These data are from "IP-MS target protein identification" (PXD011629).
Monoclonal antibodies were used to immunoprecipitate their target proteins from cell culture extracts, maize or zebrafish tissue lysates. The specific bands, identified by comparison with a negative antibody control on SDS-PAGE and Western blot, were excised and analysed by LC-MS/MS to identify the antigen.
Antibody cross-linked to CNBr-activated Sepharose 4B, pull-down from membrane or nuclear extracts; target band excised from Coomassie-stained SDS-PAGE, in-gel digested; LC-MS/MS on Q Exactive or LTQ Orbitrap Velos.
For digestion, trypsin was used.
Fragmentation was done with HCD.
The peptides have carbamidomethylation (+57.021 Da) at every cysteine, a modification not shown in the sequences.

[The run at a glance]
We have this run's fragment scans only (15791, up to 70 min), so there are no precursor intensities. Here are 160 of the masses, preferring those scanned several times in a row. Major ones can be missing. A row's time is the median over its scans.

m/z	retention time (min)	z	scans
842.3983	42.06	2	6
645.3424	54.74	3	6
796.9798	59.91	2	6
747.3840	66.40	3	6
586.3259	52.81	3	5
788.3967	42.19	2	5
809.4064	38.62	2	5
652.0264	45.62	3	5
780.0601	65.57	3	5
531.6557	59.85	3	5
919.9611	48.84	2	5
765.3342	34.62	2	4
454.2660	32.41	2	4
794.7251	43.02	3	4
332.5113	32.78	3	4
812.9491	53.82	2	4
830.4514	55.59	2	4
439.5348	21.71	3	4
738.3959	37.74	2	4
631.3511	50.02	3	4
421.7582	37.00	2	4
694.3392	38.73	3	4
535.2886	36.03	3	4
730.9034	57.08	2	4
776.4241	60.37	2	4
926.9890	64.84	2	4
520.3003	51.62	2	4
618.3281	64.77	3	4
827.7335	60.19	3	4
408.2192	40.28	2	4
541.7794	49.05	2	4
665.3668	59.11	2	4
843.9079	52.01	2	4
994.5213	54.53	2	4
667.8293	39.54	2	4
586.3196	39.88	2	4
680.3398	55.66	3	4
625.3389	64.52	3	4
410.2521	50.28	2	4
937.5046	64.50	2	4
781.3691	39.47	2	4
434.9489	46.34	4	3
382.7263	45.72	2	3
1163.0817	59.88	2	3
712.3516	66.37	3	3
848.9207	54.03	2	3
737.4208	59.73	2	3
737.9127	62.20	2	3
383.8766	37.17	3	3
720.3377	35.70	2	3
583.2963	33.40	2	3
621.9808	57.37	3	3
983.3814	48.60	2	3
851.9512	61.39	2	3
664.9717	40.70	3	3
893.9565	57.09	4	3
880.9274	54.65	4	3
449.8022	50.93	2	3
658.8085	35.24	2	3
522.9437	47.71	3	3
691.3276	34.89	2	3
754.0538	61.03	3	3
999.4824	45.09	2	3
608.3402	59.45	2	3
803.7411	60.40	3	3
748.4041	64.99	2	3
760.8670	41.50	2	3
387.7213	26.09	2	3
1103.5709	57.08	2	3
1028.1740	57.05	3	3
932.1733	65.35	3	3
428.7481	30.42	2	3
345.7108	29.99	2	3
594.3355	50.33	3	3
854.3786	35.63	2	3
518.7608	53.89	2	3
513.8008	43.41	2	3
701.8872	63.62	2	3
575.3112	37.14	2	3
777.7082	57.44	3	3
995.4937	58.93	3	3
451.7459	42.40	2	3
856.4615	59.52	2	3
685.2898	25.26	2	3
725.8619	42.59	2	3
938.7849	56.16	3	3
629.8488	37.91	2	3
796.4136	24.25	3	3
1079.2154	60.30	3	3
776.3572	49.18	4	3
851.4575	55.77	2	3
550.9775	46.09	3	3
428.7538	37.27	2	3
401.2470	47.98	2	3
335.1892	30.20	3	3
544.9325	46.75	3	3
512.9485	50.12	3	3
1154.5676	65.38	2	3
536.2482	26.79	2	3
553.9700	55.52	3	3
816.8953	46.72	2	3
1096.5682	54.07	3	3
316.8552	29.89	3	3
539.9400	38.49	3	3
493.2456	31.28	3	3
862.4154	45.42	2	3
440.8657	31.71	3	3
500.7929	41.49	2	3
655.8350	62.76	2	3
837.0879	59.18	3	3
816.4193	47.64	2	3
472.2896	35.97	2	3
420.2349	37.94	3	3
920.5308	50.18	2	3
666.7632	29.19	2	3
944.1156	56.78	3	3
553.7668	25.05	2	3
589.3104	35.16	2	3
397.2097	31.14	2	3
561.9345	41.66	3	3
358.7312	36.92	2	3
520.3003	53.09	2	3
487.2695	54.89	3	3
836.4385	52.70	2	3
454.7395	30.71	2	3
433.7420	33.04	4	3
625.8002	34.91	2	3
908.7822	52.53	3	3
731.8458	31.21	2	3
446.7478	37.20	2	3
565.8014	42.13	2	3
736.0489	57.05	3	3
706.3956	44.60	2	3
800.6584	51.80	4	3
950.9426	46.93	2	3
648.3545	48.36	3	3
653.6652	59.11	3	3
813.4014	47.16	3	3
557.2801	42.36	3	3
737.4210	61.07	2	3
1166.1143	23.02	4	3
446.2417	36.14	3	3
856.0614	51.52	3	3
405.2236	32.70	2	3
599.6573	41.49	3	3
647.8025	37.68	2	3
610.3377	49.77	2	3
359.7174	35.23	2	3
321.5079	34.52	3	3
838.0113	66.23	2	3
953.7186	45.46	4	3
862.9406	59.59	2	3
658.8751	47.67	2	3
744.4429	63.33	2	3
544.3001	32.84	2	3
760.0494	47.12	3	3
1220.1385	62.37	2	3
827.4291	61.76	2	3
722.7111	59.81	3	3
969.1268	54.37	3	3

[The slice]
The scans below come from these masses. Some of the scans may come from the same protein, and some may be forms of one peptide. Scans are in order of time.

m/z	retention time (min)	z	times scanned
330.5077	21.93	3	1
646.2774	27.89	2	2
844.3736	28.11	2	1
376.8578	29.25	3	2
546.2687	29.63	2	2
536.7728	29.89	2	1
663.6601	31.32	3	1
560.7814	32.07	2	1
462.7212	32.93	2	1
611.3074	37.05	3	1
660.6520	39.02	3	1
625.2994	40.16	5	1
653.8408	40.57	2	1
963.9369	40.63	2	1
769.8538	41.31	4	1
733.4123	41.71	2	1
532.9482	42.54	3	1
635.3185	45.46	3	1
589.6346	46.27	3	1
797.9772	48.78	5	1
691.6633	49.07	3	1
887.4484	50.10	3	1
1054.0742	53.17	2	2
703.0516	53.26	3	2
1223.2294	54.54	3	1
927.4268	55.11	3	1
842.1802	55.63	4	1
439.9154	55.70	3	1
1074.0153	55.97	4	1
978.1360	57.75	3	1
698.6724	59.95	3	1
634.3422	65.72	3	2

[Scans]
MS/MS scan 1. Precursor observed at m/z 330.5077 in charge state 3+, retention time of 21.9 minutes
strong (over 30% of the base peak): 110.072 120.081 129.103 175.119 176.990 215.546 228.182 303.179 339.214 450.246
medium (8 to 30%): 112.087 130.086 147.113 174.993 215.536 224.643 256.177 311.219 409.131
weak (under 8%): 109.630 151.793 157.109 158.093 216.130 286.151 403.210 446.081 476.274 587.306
Candidates:
1. RVM(ox)HFQR | 99%
Protein: Large ribosomal subunit protein uL10m (MRPL10, Q7Z7H8, Homo sapiens)
Annotated peaks: 175.12 y1 +R, 303.18 y2 +Q, 450.25 y3 +F, 587.31 y4 +H, 256.18 b2 +RV, 403.21 b3 +M(ox), 157.11 y1-H2O, 158.09 y1-NH3, 286.15 y2-NH3, 339.21 b3-CH4SO, 476.27 b4-CH4SO, 228.18 a2, 110.07 imm(H), 112.09 imm(R-NH3), 120.08 imm(F)

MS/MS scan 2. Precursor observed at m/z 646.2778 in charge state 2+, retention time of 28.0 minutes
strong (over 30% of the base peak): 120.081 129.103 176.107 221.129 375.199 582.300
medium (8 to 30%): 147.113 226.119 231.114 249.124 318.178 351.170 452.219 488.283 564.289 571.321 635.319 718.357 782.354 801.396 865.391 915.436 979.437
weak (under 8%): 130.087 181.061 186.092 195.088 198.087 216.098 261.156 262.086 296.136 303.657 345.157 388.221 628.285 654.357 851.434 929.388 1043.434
Candidates:
1. FTNM(ox)MM(diox)IGGNK | 40%
2. FTNM(ox)M(diox)MIGGNK | 35%
3. FTNMM(diox)M(ox)IGGNK | 15%
Protein: Small ribosomal subunit protein uS7m (MRPS7, Q9Y2R9, Homo sapiens)
Annotated peaks for the leading candidate: 147.11 y1 +K, 261.16 y2 +N, 318.18 y3 +G, 375.20 y4 +G, 488.28 y5 +I, 782.35 y7 +MM(diox), 929.39 y8 +M(ox), 1043.43 y9 +N, 249.12 b2 +FT, 129.10 y1-H2O, 130.09 y1-NH3, 865.39 y8-CH4SO, 979.44 y9-CH4SO, 231.11 b2-H2O, 345.16 b3-H2O, 221.13 a2, 198.09 internal TN-H2O, 216.10 internal TN, 262.09 internal NM(ox), 120.08 imm(F)

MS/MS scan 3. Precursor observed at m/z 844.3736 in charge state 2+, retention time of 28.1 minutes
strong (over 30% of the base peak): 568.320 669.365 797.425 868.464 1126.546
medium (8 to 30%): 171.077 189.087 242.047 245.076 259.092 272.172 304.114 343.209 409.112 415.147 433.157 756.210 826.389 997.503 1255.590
Candidates:
1. STDEEEEAQTPQAPR | 99%
Protein: REST corepressor 3 (RCOR3, Q9P2K3, Homo sapiens)
Annotated peaks: 272.17 y2 +PR, 343.21 y3 +A, 568.32 y5 +PQ, 669.37 y6 +T, 797.43 y7 +Q, 868.46 y8 +A, 997.50 y9 +E, 1126.55 y10 +E, 1255.59 y11 +E, 189.09 b2 +ST, 304.11 b3 +D, 433.16 b4 +E, 171.08 b2-H2O, 415.15 b4-H2O, 245.08 internal DE, 259.09 internal EE

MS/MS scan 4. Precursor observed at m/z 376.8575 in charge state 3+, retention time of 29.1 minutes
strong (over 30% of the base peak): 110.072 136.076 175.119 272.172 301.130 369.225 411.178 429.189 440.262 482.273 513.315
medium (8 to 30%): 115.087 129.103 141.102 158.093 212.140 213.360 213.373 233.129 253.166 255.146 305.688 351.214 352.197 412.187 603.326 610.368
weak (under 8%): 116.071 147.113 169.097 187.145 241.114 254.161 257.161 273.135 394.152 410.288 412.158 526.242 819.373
Candidates:
1. HYQPYAPPR | 99%
Protein: T-cell-specific surface glycoprotein CD28 (CD28, P10747, Homo sapiens)
Annotated peaks: 175.12 y1 +R, 272.17 y2 +P, 369.23 y3 +P, 440.26 y4 +A, 603.33 y5 +Y, 301.13 b2 +HY, 429.19 b3 +Q, 526.24 b4 +P, 158.09 y1-NH3, 254.16 y2-H2O, 255.15 y2-NH3, 351.21 y3-H2O, 352.20 y3-NH3, 411.18 b3-H2O, 412.16 b3-NH3, 273.14 a2, 141.10 internal AP-CO, 169.10 internal AP, 110.07 imm(H), 136.08 imm(Y)

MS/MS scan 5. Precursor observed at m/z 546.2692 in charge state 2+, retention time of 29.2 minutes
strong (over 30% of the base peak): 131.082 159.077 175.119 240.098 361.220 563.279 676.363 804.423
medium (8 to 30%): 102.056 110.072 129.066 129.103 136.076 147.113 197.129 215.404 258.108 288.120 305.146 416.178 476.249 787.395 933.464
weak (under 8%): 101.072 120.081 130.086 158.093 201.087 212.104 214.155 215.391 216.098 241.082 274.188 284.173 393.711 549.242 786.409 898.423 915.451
Candidates:
1. SAEQISDSVR | 99%
Protein: Protein SCO2 homolog, mitochondrial (SCO2, O43819, Homo sapiens)
Annotated peaks: 175.12 y1 +R, 274.19 y2 +V, 361.22 y3 +S, 476.25 y4 +D, 563.28 y5 +S, 676.36 y6 +I, 804.42 y7 +Q, 933.46 y8 +E, 159.08 b2 +SA, 288.12 b3 +E, 416.18 b4 +Q, 158.09 y1-NH3, 786.41 y7-H2O, 787.40 y7-NH3, 393.71 y7-H2O 2+, 915.45 y8-H2O, 131.08 a2, 201.09 internal AE, 240.10 internal EQ-H2O, 258.11 internal EQ, 101.07 imm(Q), 102.06 imm(E)

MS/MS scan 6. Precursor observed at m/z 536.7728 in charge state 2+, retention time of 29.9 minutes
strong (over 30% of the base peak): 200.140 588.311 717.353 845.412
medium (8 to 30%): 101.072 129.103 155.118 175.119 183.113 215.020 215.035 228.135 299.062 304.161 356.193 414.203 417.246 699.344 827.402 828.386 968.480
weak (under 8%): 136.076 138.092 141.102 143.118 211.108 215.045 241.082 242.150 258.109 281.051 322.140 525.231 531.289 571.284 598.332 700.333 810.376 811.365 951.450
Candidates:
1. NLQEGNLER | 99%
Protein: Transmembrane emp24 domain-containing protein 1 (TMED1, Q13445, Homo sapiens)
Annotated peaks: 175.12 y1 +R, 304.16 y2 +E, 417.25 y3 +L, 531.29 y4 +N, 588.31 y5 +G, 717.35 y6 +E, 845.41 y7 +Q, 228.14 b2 +NL, 356.19 b3 +Q, 571.28 y5-NH3, 699.34 y6-H2O, 700.33 y6-NH3, 827.40 y7-H2O, 828.39 y7-NH3, 414.20 y7-H2O 2+, 211.11 b2-NH3, 525.23 b5-NH3, 200.14 a2, 242.15 internal LQ, 258.11 internal QE, 101.07 imm(Q)

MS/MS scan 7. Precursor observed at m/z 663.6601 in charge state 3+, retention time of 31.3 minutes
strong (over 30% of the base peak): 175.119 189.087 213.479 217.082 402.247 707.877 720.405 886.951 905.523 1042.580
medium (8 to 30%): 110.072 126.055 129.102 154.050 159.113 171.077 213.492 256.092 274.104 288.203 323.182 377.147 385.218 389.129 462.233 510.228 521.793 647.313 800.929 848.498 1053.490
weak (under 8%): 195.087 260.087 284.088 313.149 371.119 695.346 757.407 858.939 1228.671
Candidates:
1. SEGDSVGESVHGKPSVVYR | 99%
Protein: Protein RER1 (RER1, O15258, Homo sapiens)
Annotated peaks: 175.12 y1 +R, 720.41 y6, 848.50 y7 +K, 905.52 y8 +G, 1042.58 y9 +H, 521.79 y9 2+, 1228.67 y11 +SV, 707.88 y13 2+ +GE, 757.41 y14 2+ +V, 800.93 y15 2+ +S, 886.95 y17 2+ +GD, 217.08 b2 +SE, 274.10 b3 +G, 389.13 b4 +D, 256.09 b3-H2O, 371.12 b4-H2O, 189.09 a2, 195.09 internal HG, 260.09 internal GDS, 323.18 internal HGK, 110.07 imm(H)

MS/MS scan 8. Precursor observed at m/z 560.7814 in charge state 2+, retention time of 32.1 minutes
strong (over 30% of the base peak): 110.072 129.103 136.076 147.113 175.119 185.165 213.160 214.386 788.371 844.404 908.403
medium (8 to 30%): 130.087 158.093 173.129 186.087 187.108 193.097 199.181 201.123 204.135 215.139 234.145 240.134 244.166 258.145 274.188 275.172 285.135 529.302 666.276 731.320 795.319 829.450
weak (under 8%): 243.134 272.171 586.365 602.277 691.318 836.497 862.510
Candidates:
1. VLLEM(ox)EDQK | 99%
Protein: TRAF3-interacting JNK-activating modulator (TRAF3IP3, Q9Y228, Homo sapiens)
Annotated peaks: 147.11 y1 +K, 275.17 y2 +Q, 666.28 y5 +M(ox)ED, 795.32 y6 +E, 908.40 y7 +L, 213.16 b2 +VL, 129.10 y1-H2O, 130.09 y1-NH3, 258.15 y2-NH3, 602.28 y5-CH4SO, 731.32 y6-CH4SO, 844.40 y7-CH4SO, 185.17 a2

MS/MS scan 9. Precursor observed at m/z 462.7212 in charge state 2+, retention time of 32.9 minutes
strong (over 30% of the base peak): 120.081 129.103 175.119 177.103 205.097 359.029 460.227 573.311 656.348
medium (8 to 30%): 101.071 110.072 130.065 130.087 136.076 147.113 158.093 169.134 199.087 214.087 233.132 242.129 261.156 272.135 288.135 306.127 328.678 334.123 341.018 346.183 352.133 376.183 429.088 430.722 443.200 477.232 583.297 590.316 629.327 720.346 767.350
Candidates:
1. GFM(ox)INGNR | 99%
Protein: NADH dehydrogenase [ubiquinone] 1 alpha subcomplex assembly factor 3 (NDUFAF3, Q9BU61, Homo sapiens)
Annotated peaks: 175.12 y1 +R, 346.18 y3 +GN, 460.23 y4 +N, 573.31 y5 +I, 720.35 y6 +M(ox), 205.10 b2 +GF, 352.13 b3 +M(ox), 158.09 y1-NH3, 272.14 y2-NH3, 443.20 y4-NH3, 656.35 y6-CH4SO, 288.14 b3-CH4SO, 334.12 b3-H2O, 177.10 a2, 430.72 precursor-CH4SO 2+, 120.08 imm(F)

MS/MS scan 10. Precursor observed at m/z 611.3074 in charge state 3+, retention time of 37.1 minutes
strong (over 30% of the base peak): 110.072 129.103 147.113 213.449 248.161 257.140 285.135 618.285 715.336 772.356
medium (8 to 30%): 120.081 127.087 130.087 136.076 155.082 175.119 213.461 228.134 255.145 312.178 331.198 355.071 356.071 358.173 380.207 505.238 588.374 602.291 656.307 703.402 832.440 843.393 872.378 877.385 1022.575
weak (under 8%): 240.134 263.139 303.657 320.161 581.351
Candidates:
1. HFLEESEKEDLNITK | 99%
Protein: Metalloendopeptidase OMA1, mitochondrial (OMA1, Q96E52, Homo sapiens)
Annotated peaks: 147.11 y1 +K, 248.16 y2 +T, 588.37 y5 +LNI, 703.40 y6 +D, 832.44 y7 +E, 285.14 b2 +HF, 656.31 b5 +LEE, 872.38 b7 +SE, 843.39 b14 2+, 129.10 y1-H2O, 130.09 y1-NH3, 380.21 b3-H2O, 257.14 a2, 110.07 imm(H), 120.08 imm(F)

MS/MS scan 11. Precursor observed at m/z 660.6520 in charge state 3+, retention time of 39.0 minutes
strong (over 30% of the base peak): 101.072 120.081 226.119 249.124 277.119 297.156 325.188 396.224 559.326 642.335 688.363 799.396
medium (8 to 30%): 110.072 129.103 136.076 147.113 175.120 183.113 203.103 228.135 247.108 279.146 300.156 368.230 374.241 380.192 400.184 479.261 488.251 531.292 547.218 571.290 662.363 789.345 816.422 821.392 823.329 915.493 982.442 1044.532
Candidates:
1. FEPSSQM(ox)IEVQEGQNLK | 99%
Protein: BOS complex subunit NOMO2 (NOMO2, Q5JPE7, Homo sapiens) (or a close relative)
Annotated peaks: 147.11 y1 +K, 374.24 y3 +NL, 559.33 y5 +GQ, 688.36 y6 +E, 816.42 y7 +Q, 915.49 y8 +V, 1044.53 y9 +E, 277.12 b2 +FE, 823.33 b7, 129.10 y1-H2O, 799.40 y7-NH3, 249.12 a2, 400.18 internal PSSQ, 547.22 internal PSSQM(ox), 101.07 imm(Q), 120.08 imm(F)

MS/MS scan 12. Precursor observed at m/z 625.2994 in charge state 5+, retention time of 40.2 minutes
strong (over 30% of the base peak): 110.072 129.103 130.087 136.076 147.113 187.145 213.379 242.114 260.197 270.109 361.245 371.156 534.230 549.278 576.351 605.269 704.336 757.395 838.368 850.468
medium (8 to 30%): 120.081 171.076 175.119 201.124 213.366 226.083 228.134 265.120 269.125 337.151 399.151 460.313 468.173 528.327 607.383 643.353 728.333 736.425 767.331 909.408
Candidates: no peptide assigned

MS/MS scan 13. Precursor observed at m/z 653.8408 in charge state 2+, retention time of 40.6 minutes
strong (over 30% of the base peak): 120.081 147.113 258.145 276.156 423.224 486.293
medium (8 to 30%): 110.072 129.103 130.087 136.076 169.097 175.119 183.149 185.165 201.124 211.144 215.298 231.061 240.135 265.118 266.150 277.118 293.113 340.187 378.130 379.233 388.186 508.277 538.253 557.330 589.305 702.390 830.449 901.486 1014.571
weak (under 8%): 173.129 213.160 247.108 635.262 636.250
Candidates:
1. EYLAQLSNNVR | 99%
Protein: Divergent protein kinase domain 2A (DIPK2A, Q8NDZ4, Homo sapiens)
Annotated peaks: 175.12 y1 +R, 589.31 y5, 702.39 y6 +L, 830.45 y7 +Q, 901.49 y8 +A, 1014.57 y9 +L, 293.11 b2 +EY, 388.19 b3-H2O, 265.12 a2, 136.08 imm(Y)

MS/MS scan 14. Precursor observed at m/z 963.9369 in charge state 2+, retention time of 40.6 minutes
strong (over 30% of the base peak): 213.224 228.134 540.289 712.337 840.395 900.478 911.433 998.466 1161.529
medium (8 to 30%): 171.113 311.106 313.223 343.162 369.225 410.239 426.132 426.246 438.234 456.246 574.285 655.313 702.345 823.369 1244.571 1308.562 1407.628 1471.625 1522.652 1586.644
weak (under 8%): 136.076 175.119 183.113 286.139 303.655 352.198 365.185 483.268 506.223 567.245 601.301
Candidates:
1. LGGLDYM(ox)YSAQGN(deam)GGGPPR | 99%
Protein: N-terminal kinase-like protein (SCYL1, Q96KG9, Homo sapiens)
Annotated peaks: 175.12 y1 +R, 369.23 y3 +PP, 426.25 y4 +G, 483.27 y5 +G, 540.29 y6 +G, 655.31 y7 +N(deam), 712.34 y8 +G, 840.40 y9 +Q, 911.43 y10 +A, 998.47 y11 +S, 1161.53 y12 +Y, 1308.56 y13 +M(ox), 1471.63 y14 +Y, 1586.64 y15 +D, 171.11 b2 +LG, 228.13 b3 +G, 456.25 b5 +LD, 352.20 y3-NH3, 823.37 y9-NH3, 1244.57 y13-CH4SO, 1407.63 y14-CH4SO, 1522.65 y15-CH4SO, 438.23 b5-H2O, 601.30 b6-H2O, 702.35 b7-CH4SO, 286.14 internal GLD, 311.11 internal YM(ox), 343.16 internal GGLD, 426.13 internal DYM(ox), 136.08 imm(Y)

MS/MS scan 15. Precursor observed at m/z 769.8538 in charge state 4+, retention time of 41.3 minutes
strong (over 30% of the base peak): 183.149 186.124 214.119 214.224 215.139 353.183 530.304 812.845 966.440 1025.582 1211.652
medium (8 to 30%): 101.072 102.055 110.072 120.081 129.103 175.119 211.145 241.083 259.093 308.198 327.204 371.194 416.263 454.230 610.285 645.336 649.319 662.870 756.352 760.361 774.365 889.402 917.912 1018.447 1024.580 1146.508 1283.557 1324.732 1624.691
Candidates:
1. ELQTSSAGLEEPPLPEDHQEEDDNLQR | 99%
Protein: Evolutionarily conserved signaling intermediate in Toll pathway, mitochondrial (ECSIT, Q9BQ95, Homo sapiens)
Annotated peaks: 175.12 y1 +R, 416.26 y3 +LQ, 530.30 y4 +N, 645.34 y5 +D, 760.36 y6 +D, 889.40 y7 +E, 1018.45 y8 +E, 1146.51 y9 +Q, 1283.56 y10 +H, 1624.69 y13 +PED, 812.85 y13 2+, 917.91 y15 2+ +PL, 966.44 y16 2+ +P, 371.19 b3 +ELQ, 774.37 b8, 353.18 b3-H2O, 454.23 b4-H2O, 756.35 b8-H2O, 102.06 a1, 215.14 a2, 183.15 internal PL-CO, 211.15 internal PL, 241.08 internal EE-H2O, 259.09 internal EE, 308.20 internal PPL, 649.32 internal PPLPED, 101.07 imm(Q), 110.07 imm(H)

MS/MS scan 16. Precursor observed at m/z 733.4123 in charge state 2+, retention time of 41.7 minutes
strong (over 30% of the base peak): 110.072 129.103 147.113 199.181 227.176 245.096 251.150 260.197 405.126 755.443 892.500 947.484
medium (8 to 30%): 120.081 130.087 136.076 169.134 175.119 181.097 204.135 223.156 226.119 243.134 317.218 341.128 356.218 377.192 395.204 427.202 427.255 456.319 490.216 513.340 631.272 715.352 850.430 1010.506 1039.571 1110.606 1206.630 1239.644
Candidates:
1. LLEAFHNQGPVIK | 99%
Protein: Small ribosomal subunit protein uS7m (MRPS7, Q9Y2R9, Homo sapiens)
Annotated peaks: 147.11 y1 +K, 260.20 y2 +I, 456.32 y4 +PV, 513.34 y5 +G, 755.44 y7 +NQ, 892.50 y8 +H, 1039.57 y9 +F, 1110.61 y10 +A, 1239.64 y11 +E, 227.18 b2 +LL, 356.22 b3 +E, 427.26 b4 +A, 1010.51 b9, 1206.63 b11 +PV, 129.10 y1-H2O, 130.09 y1-NH3, 199.18 a2, 243.13 internal LE, 110.07 imm(H), 120.08 imm(F)

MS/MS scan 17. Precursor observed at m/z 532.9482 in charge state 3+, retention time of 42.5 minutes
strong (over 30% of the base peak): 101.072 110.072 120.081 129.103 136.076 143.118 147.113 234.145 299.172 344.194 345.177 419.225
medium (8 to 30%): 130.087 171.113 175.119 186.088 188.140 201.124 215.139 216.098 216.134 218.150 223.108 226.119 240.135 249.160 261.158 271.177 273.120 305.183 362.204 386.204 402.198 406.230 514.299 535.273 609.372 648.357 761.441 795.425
Candidates:
1. AKELNVM(ox)FIETSAK | 99%
Protein: Ras-related protein Rab-6A (RAB6A, P20340, Homo sapiens)
Annotated peaks: 147.11 y1 +K, 218.15 y2 +A, 305.18 y3 +S, 406.23 y4 +T, 535.27 y5 +E, 648.36 y6 +I, 795.43 y7 +F, 129.10 y1-H2O, 130.09 y1-NH3, 201.12 y2-NH3, 120.08 imm(F)

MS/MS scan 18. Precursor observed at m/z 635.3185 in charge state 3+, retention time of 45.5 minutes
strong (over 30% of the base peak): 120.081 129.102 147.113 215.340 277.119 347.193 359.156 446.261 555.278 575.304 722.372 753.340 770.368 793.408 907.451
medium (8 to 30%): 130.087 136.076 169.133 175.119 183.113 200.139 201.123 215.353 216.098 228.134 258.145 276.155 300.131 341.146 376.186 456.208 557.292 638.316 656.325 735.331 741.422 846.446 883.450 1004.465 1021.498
Candidates:
1. KDDPVTNLNNAFEVAEK | 99%
Protein: Alpha-actinin-4 (ACTN4, O43707, Homo sapiens)
Annotated peaks: 147.11 y1 +K, 276.16 y2 +E, 347.19 y3 +A, 446.26 y4 +V, 575.30 y5 +E, 722.37 y6 +F, 793.41 y7 +A, 907.45 y8 +N, 1021.50 y9 +N, 359.16 b3 +KDD, 456.21 b4 +P, 555.28 b5 +V, 656.33 b6 +T, 770.37 b7 +N, 883.45 b8 +L, 129.10 y1-H2O, 130.09 y1-NH3, 258.15 y2-H2O, 557.29 y5-H2O, 1004.47 y9-NH3, 341.15 b3-H2O, 638.32 b6-H2O, 753.34 b7-NH3, 183.11 internal VT-H2O, 200.14 internal NL-CO, 201.12 internal VT, 216.10 internal TN, 228.13 internal NL, 277.12 internal FE, 300.13 internal NNA, 376.19 internal FEV, 120.08 imm(F)

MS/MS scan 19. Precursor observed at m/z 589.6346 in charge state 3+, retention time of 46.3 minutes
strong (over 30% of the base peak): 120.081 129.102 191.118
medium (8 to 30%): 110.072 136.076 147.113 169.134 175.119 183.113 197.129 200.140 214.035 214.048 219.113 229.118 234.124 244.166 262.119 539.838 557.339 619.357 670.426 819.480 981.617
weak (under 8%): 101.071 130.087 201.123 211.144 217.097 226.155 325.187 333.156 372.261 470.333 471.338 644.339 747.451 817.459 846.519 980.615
Candidates:
1. AFNFGN(deam)GLQM(ox)LGQKPK | 90%
Protein: Fatty acid CoA ligase Acsl3 (ACSL3, O95573, Homo sapiens)
Annotated peaks: 147.11 y1 +K, 244.17 y2 +P, 372.26 y3 +K, 557.34 y5 +GQ, 670.43 y6 +L, 817.46 y7 +M(ox), 644.34 y12 2+, 219.11 b2 +AF, 333.16 b3 +N, 129.10 y1-H2O, 130.09 y1-NH3, 226.16 y2-H2O, 191.12 a2, 234.12 internal FN-CO, 262.12 internal FN, 101.07 imm(Q), 120.08 imm(F)

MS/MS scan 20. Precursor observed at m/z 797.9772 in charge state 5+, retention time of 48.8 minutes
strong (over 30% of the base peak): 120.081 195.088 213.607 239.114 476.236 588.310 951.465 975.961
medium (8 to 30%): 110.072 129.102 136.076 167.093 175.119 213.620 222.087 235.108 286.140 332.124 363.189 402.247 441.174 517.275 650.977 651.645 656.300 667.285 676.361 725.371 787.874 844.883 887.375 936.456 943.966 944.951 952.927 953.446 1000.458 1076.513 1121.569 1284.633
Candidates:
1. THSDSKPYGPM(ox)SVGLDFSLPGM(ox)EHVYGIPEHADNLR | 90%
Protein: Neutral alpha-glucosidase AB (GANAB, Q14697, Homo sapiens)
Annotated peaks: 175.12 y1 +R, 402.25 y3 +NL, 517.28 y4 +D, 588.31 y5 +A, 725.37 y6 +H, 363.19 y6 2+, 951.47 y8 +PE, 476.24 y8 2+, 1121.57 y10 +GI, 1284.63 y11 +Y, 975.96 y17 2+, 650.98 y17 3+, 239.11 b2 +TH, 441.17 b4 +SD, 656.30 b6 +SK, 844.88 b16 2+, 943.97 y17-CH4SO 2+, 952.93 b18-H2O 2+, 235.11 internal FS, 286.14 internal GLD, 667.29 internal PGM(ox)EHV, 110.07 imm(H), 120.08 imm(F), 136.08 imm(Y)

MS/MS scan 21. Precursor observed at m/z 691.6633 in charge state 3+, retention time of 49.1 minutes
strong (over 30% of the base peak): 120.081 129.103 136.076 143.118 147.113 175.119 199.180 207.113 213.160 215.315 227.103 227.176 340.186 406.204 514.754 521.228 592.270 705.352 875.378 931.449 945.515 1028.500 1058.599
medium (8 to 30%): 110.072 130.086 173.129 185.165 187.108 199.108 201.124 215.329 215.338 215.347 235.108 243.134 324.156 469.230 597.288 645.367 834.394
Candidates:
1. GIPELEQYDPPELADSSGR | 90%
Protein: N-terminal kinase-like protein (SCYL1, Q96KG9, Homo sapiens)
Annotated peaks: 175.12 y1 +R, 406.20 y4 +SSG, 521.23 y5 +D, 592.27 y6 +A, 705.35 y7 +L, 834.39 y8 +E, 931.45 y9 +P, 1028.50 y10 +P, 514.75 y10 2+, 143.12 a2, 324.16 internal PPE, 340.19 internal IPE, 469.23 internal PELE, 597.29 internal PELEQ, 136.08 imm(Y)

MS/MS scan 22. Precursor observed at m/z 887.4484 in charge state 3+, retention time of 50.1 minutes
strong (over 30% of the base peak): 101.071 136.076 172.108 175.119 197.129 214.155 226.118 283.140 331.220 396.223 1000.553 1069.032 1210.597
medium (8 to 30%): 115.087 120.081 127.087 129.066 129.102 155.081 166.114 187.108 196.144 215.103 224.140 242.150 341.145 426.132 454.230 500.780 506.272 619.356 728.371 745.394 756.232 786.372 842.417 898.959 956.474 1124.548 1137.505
Candidates:
1. QLGPQPQDIIYYEDGVVPTTDRR | 90%
Protein: T-cell antigen CD7 (CD7, P09564, Homo sapiens)
Annotated peaks: 175.12 y1 +R, 331.22 y2 +R, 166.11 y2 2+, 745.39 y6, 1000.55 y9 +GVV, 500.78 y9 2+, 842.42 y14 2+, 898.96 y15 2+ +I, 956.47 y16 2+ +D, 1069.03 y18 2+ +PQ, 242.15 b2 +QL, 396.22 b4 +GP, 728.37 y6-NH3, 1124.55 y19-NH3 2+, 224.14 b2-H2O, 506.27 b5-H2O, 101.07 a1, 214.16 a2, 127.09 internal GP-CO, 155.08 internal GP, 197.13 internal VP, 226.12 internal PQ, 283.14 internal GPQ, 341.15 internal PQD, 454.23 internal PQDI, 136.08 imm(Y)

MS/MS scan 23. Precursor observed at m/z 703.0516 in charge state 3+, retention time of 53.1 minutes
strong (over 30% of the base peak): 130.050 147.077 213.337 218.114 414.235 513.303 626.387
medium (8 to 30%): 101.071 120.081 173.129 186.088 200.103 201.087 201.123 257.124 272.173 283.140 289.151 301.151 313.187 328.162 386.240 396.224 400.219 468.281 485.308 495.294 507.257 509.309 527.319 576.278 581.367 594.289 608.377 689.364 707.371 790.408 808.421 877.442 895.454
Candidates:
1. VTGAALIPPPGGTSLTSLGQAAQ | 90%
Protein: NADH dehydrogenase [ubiquinone] 1 alpha subcomplex assembly factor 3 (NDUFAF3, Q9BU61, Homo sapiens)
Annotated peaks: 147.08 y1 +Q, 218.11 y2 +A, 289.15 y3 +A, 201.12 b2 +VT, 400.22 b5 +GAA, 513.30 b6 +L, 626.39 b7 +I, 130.05 y1-NH3, 200.10 y2-H2O, 201.09 y2-NH3, 495.29 b6-H2O, 608.38 b7-H2O, 173.13 a2, 485.31 a6, 186.09 internal GQ, 257.12 internal GQA, 301.15 internal TGAA, 313.19 internal GAAL, 328.16 internal GQAA, 507.26 internal PPPGGT, 101.07 imm(Q)

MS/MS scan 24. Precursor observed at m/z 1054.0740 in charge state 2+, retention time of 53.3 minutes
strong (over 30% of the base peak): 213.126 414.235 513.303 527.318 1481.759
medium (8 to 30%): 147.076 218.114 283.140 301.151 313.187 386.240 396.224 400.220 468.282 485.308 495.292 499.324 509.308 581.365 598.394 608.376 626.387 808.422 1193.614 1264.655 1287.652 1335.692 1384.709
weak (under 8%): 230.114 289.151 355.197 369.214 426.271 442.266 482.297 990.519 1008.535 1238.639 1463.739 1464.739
The same neutral mass as scan 23, at another charge and at about the same time. Shared peaks include that scan's b5, b6, b7, y1, y2 and y3.
Candidates:
1. VTGAALIPPPGGTSLTSLGQAAQ | 90%
Protein: NADH dehydrogenase [ubiquinone] 1 alpha subcomplex assembly factor 3 (NDUFAF3, Q9BU61, Homo sapiens)
Annotated peaks: 147.08 y1 +Q, 218.11 y2 +A, 289.15 y3 +A, 1287.65 y14, 1384.71 y15 +P, 1481.76 y16 +P, 400.22 b5, 513.30 b6 +L, 626.39 b7 +I, 1463.74 y16-H2O, 1464.74 y16-NH3, 495.29 b6-H2O, 608.38 b7-H2O, 485.31 a6, 598.39 a7, 230.11 internal TGA, 301.15 internal TGAA, 313.19 internal GAAL

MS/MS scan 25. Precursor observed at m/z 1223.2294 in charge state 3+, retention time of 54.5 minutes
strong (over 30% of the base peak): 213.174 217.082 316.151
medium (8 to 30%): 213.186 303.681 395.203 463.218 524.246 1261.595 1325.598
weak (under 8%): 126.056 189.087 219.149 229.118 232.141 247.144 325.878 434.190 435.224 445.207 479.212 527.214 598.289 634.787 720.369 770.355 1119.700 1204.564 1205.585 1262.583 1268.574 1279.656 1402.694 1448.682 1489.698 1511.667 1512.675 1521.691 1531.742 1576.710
Candidates:
1. SEVFYPGETVVHGPGEATAVEWGPNTWM(ox)VEYGR | 90%
Protein: Sigma non-opioid intracellular receptor 1 (SIGMAR1, Q99720, Homo sapiens)
Annotated peaks: 232.14 y2 +GR, 395.20 y3 +Y, 524.25 y4 +E, 770.36 y6 +M(ox)V, 1268.57 y10, 634.79 y10 2+, 1325.60 y11 +G, 1511.67 y12 +W, 1521.69 y28 2+, 217.08 b2 +SE, 316.15 b3 +V, 463.22 b4 +F, 1261.60 y11-CH4SO, 1576.71 y13-CH4SO, 1489.70 y28-CH4SO 2+, 445.21 b4-H2O, 189.09 a2, 435.22 a4, 219.15 internal VF-CO, 229.12 internal EV, 247.14 internal VF, 1512.68 y12 isotope

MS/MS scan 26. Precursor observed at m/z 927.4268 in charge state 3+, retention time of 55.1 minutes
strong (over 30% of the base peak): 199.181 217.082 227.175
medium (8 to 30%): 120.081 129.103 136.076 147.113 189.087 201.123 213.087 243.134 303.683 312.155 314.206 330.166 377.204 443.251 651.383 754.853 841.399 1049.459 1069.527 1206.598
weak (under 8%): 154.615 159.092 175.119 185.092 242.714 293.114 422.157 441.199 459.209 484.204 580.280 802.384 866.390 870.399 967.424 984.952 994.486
Candidates:
1. LLSELEYEAWM(ox)EEFKNDM(ox)LTEK | 90%
Protein: Metalloendopeptidase OMA1, mitochondrial (OMA1, Q96E52, Homo sapiens)
Annotated peaks: 147.11 y1 +K, 377.20 y3 +TE, 866.39 y7, 994.49 y8 +K, 227.18 b2 +LL, 314.21 b3 +S, 443.25 b4 +E, 129.10 y1-H2O, 1206.60 y10-CH4SO, 199.18 a2, 189.09 internal SE-CO, 201.12 internal LS, 217.08 internal SE, 243.13 internal EL, 293.11 internal EY, 312.16 internal LSE-H2O, 330.17 internal LSE, 422.16 internal EYE, 459.21 internal SELE, 120.08 imm(F), 136.08 imm(Y), 159.09 imm(W)

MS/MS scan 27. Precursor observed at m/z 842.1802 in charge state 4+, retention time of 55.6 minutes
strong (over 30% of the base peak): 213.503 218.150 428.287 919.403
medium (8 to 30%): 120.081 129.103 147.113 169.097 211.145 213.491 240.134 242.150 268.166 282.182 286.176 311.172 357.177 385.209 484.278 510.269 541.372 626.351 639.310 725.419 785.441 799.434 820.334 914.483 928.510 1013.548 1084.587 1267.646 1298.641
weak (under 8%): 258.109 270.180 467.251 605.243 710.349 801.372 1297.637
Candidates:
1. IQDVGLVPM(ox)GGVM(ox)SGAVPAAAAQEAVEEDIPIAK | 90%
Protein: Large ribosomal subunit protein bL12m (MRPL12, P52815, Homo sapiens)
Annotated peaks: 147.11 y1 +K, 218.15 y2 +A, 428.29 y4 +PI, 541.37 y5 +I, 785.44 y7 +ED, 914.48 y8 +E, 1013.55 y9 +V, 1084.59 y10 +A, 242.15 b2 +IQ, 357.18 b3 +D, 626.35 b6 +VGL, 725.42 b7 +V, 129.10 y1-H2O, 240.13 internal PAA, 268.17 internal AVP, 270.18 internal VGL, 282.18 internal PIA, 311.17 internal PAAA, 385.21 internal DVGL, 510.27 internal PAAAAQ, 605.24 internal PM(ox)GGVM(ox)

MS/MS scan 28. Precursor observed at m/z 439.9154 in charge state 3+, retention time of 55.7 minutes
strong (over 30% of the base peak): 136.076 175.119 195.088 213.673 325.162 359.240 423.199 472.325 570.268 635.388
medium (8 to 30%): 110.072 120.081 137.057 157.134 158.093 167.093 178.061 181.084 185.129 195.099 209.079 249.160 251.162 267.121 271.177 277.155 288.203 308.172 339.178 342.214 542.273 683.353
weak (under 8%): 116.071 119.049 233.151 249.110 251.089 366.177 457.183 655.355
Candidates:
1. GHIDFIYLALR | 99%
Protein: Evolutionarily conserved signaling intermediate in Toll pathway, mitochondrial (ECSIT, Q9BQ95, Homo sapiens)
Annotated peaks: 175.12 y1 +R, 288.20 y2 +L, 359.24 y3 +A, 472.33 y4 +L, 635.39 y5 +Y, 195.09 b2 +GH, 308.17 b3 +I, 423.20 b4 +D, 570.27 b5 +F, 683.35 b6 +I, 158.09 y1-NH3, 271.18 y2-NH3, 342.21 y3-NH3, 167.09 a2, 542.27 a5, 655.36 a6, 157.13 internal LA-CO, 185.13 internal LA, 249.16 internal IY-CO, 277.16 internal IY, 366.18 internal HID, 110.07 imm(H), 120.08 imm(F), 136.08 imm(Y)

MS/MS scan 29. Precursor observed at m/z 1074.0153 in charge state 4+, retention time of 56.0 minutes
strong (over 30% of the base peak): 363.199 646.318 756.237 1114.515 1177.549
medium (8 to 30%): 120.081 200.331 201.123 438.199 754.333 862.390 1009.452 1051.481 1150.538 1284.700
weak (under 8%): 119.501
Candidates:
1. ISGLGGM(ox)KPNTLVLGFYDDAPPQDHFLTDPAFSEPADSTR | 60%
Protein: Solute carrier family 12 member 9 (SLC12A9, Q9BXP2, Homo sapiens), if the peptide is right
Annotated peaks: 363.20 y3 +STR, 646.32 y6 +PAD, 862.39 y8 +SE, 1009.45 y9 +F, 1177.55 y11 +PA, 1114.52 y20 2+, 201.12 b2 +IS, 1284.70 b13, 438.20 internal PPQD, 120.08 imm(F)

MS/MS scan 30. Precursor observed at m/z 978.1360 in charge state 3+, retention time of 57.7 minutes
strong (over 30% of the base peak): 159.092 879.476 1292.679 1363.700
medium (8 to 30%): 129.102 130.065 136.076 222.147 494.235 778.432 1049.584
Candidates:
1. DVHAASSPGM(ox)GGAAASWAGWAVTGVSSLTSK | 60%
Protein: N-terminal kinase-like protein (SCYL1, Q96KG9, Homo sapiens), if the peptide is right
Annotated peaks: 778.43 y8, 879.48 y9 +T, 1049.58 y11 +AV, 1292.68 y13 +GW, 1363.70 y14 +A, 494.24 b5, 129.10 y1-H2O, 159.09 y3-H2O 2+

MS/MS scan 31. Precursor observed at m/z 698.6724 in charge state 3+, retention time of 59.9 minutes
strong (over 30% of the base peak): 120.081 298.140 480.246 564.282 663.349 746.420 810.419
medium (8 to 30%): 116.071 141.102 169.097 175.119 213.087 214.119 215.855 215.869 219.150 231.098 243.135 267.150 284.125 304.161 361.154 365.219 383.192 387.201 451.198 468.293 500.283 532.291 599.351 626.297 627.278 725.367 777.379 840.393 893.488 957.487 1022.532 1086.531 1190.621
Candidates:
1. VNM(ox)PPAVDPAEFFVLM(ox)ER | 99%
Protein: Small ribosomal subunit protein mS26 (MRPS26, Q9BYN8, Homo sapiens)
Annotated peaks: 175.12 y1 +R, 304.16 y2 +E, 451.20 y3 +M(ox), 564.28 y4 +L, 663.35 y5 +V, 810.42 y6 +F, 957.49 y7 +F, 1086.53 y8 +E, 214.12 b2 +VN, 361.15 b3 +M(ox), 626.30 b6 +PPA, 725.37 b7 +V, 840.39 b8 +D, 387.20 y3-CH4SO, 500.28 y4-CH4SO, 599.35 y5-CH4SO, 746.42 y6-CH4SO, 893.49 y7-CH4SO, 1022.53 y8-CH4SO, 1190.62 y10-CH4SO, 141.10 internal PA-CO, 169.10 internal PA, 213.09 internal DP, 284.13 internal DPA, 298.14 internal PAE, 365.22 internal PPAV, 383.19 internal PAVD, 480.25 internal PPAVD, 120.08 imm(F)

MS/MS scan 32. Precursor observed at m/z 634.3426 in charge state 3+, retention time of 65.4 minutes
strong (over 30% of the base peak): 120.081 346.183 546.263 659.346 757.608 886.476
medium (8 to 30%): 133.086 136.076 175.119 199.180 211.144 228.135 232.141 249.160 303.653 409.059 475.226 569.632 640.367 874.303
Candidates: none found

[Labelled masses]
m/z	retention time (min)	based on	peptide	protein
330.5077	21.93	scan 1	RVM(ox)HFQR	MRPL10
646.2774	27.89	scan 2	FTNM(ox)MM(diox)IGGNK (site uncertain)	MRPS7
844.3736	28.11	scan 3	STDEEEEAQTPQAPR	RCOR3
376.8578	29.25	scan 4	HYQPYAPPR	CD28
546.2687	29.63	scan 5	SAEQISDSVR	SCO2
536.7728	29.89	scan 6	NLQEGNLER	TMED1
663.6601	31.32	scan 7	SEGDSVGESVHGKPSVVYR	RER1
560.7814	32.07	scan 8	VLLEM(ox)EDQK	TRAF3IP3
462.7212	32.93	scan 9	GFM(ox)INGNR	NDUFAF3
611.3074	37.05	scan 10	HFLEESEKEDLNITK	OMA1
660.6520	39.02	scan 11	FEPSSQM(ox)IEVQEGQNLK	NOMO2 (or a close relative)
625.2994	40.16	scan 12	unlabelled	-
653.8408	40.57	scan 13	EYLAQLSNNVR	DIPK2A
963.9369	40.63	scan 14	LGGLDYM(ox)YSAQGN(deam)GGGPPR	SCYL1
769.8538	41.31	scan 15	ELQTSSAGLEEPPLPEDHQEEDDNLQR	ECSIT
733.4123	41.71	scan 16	LLEAFHNQGPVIK	MRPS7
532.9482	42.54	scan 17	AKELNVM(ox)FIETSAK	RAB6A
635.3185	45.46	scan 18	KDDPVTNLNNAFEVAEK	ACTN4
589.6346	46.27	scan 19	AFNFGN(deam)GLQM(ox)LGQKPK	ACSL3
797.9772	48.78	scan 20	THSDSKPYGPM(ox)SVGLDFSLPGM(ox)EHVYGIPEHADNLR	GANAB
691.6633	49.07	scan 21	GIPELEQYDPPELADSSGR	SCYL1
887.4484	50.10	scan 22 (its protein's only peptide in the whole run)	QLGPQPQDIIYYEDGVVPTTDRR	CD7 (rests on one peptide)
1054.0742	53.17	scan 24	VTGAALIPPPGGTSLTSLGQAAQ	NDUFAF3
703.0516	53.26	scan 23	VTGAALIPPPGGTSLTSLGQAAQ	NDUFAF3
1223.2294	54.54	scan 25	SEVFYPGETVVHGPGEATAVEWGPNTWM(ox)VEYGR	SIGMAR1
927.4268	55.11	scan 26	LLSELEYEAWM(ox)EEFKNDM(ox)LTEK	OMA1
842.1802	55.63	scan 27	IQDVGLVPM(ox)GGVM(ox)SGAVPAAAAQEAVEEDIPIAK	MRPL12
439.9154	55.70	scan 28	GHIDFIYLALR	ECSIT
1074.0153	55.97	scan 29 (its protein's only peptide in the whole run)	ISGLGGM(ox)KPNTLVLGFYDDAPPQDHFLTDPAFSEPADSTR (uncertain)	SLC12A9, if the peptide is right (rests on one peptide)
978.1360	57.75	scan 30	DVHAASSPGM(ox)GGAAASWAGWAVTGVSSLTSK (uncertain)	SCYL1, if the peptide is right
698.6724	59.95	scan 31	VNM(ox)PPAVDPAEFFVLM(ox)ER	MRPS26
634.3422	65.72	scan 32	unlabelled	-

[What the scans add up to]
- Scans 2 and 16: 2 peptides of Small ribosomal subunit protein uS7m (MRPS7, Q9Y2R9, Homo sapiens). These scans cover residues 94-104 and 209-221 of its 242 residues.
- Scans 9, 23 and 24: 2 peptides of NADH dehydrogenase [ubiquinone] 1 alpha subcomplex assembly factor 3 (NDUFAF3, Q9BU61, Homo sapiens). These scans cover residues 67-74 and 162-184 of its 184 residues.
- Scans 10 and 26: 2 peptides of Metalloendopeptidase OMA1, mitochondrial (OMA1, Q96E52, Homo sapiens). These scans cover residues 235-256 and 483-497 of its 524 residues.
- Scans 14 and 21: 2 peptides of N-terminal kinase-like protein (SCYL1, Q96KG9, Homo sapiens). These scans cover residues 157-175 and 177-195 of its 808 residues. Scan 30 may belong here too.
- Scans 15 and 28: 2 peptides of Evolutionarily conserved signaling intermediate in Toll pathway, mitochondrial (ECSIT, Q9BQ95, Homo sapiens). These scans cover residues 105-115 and 399-425 of its 431 residues.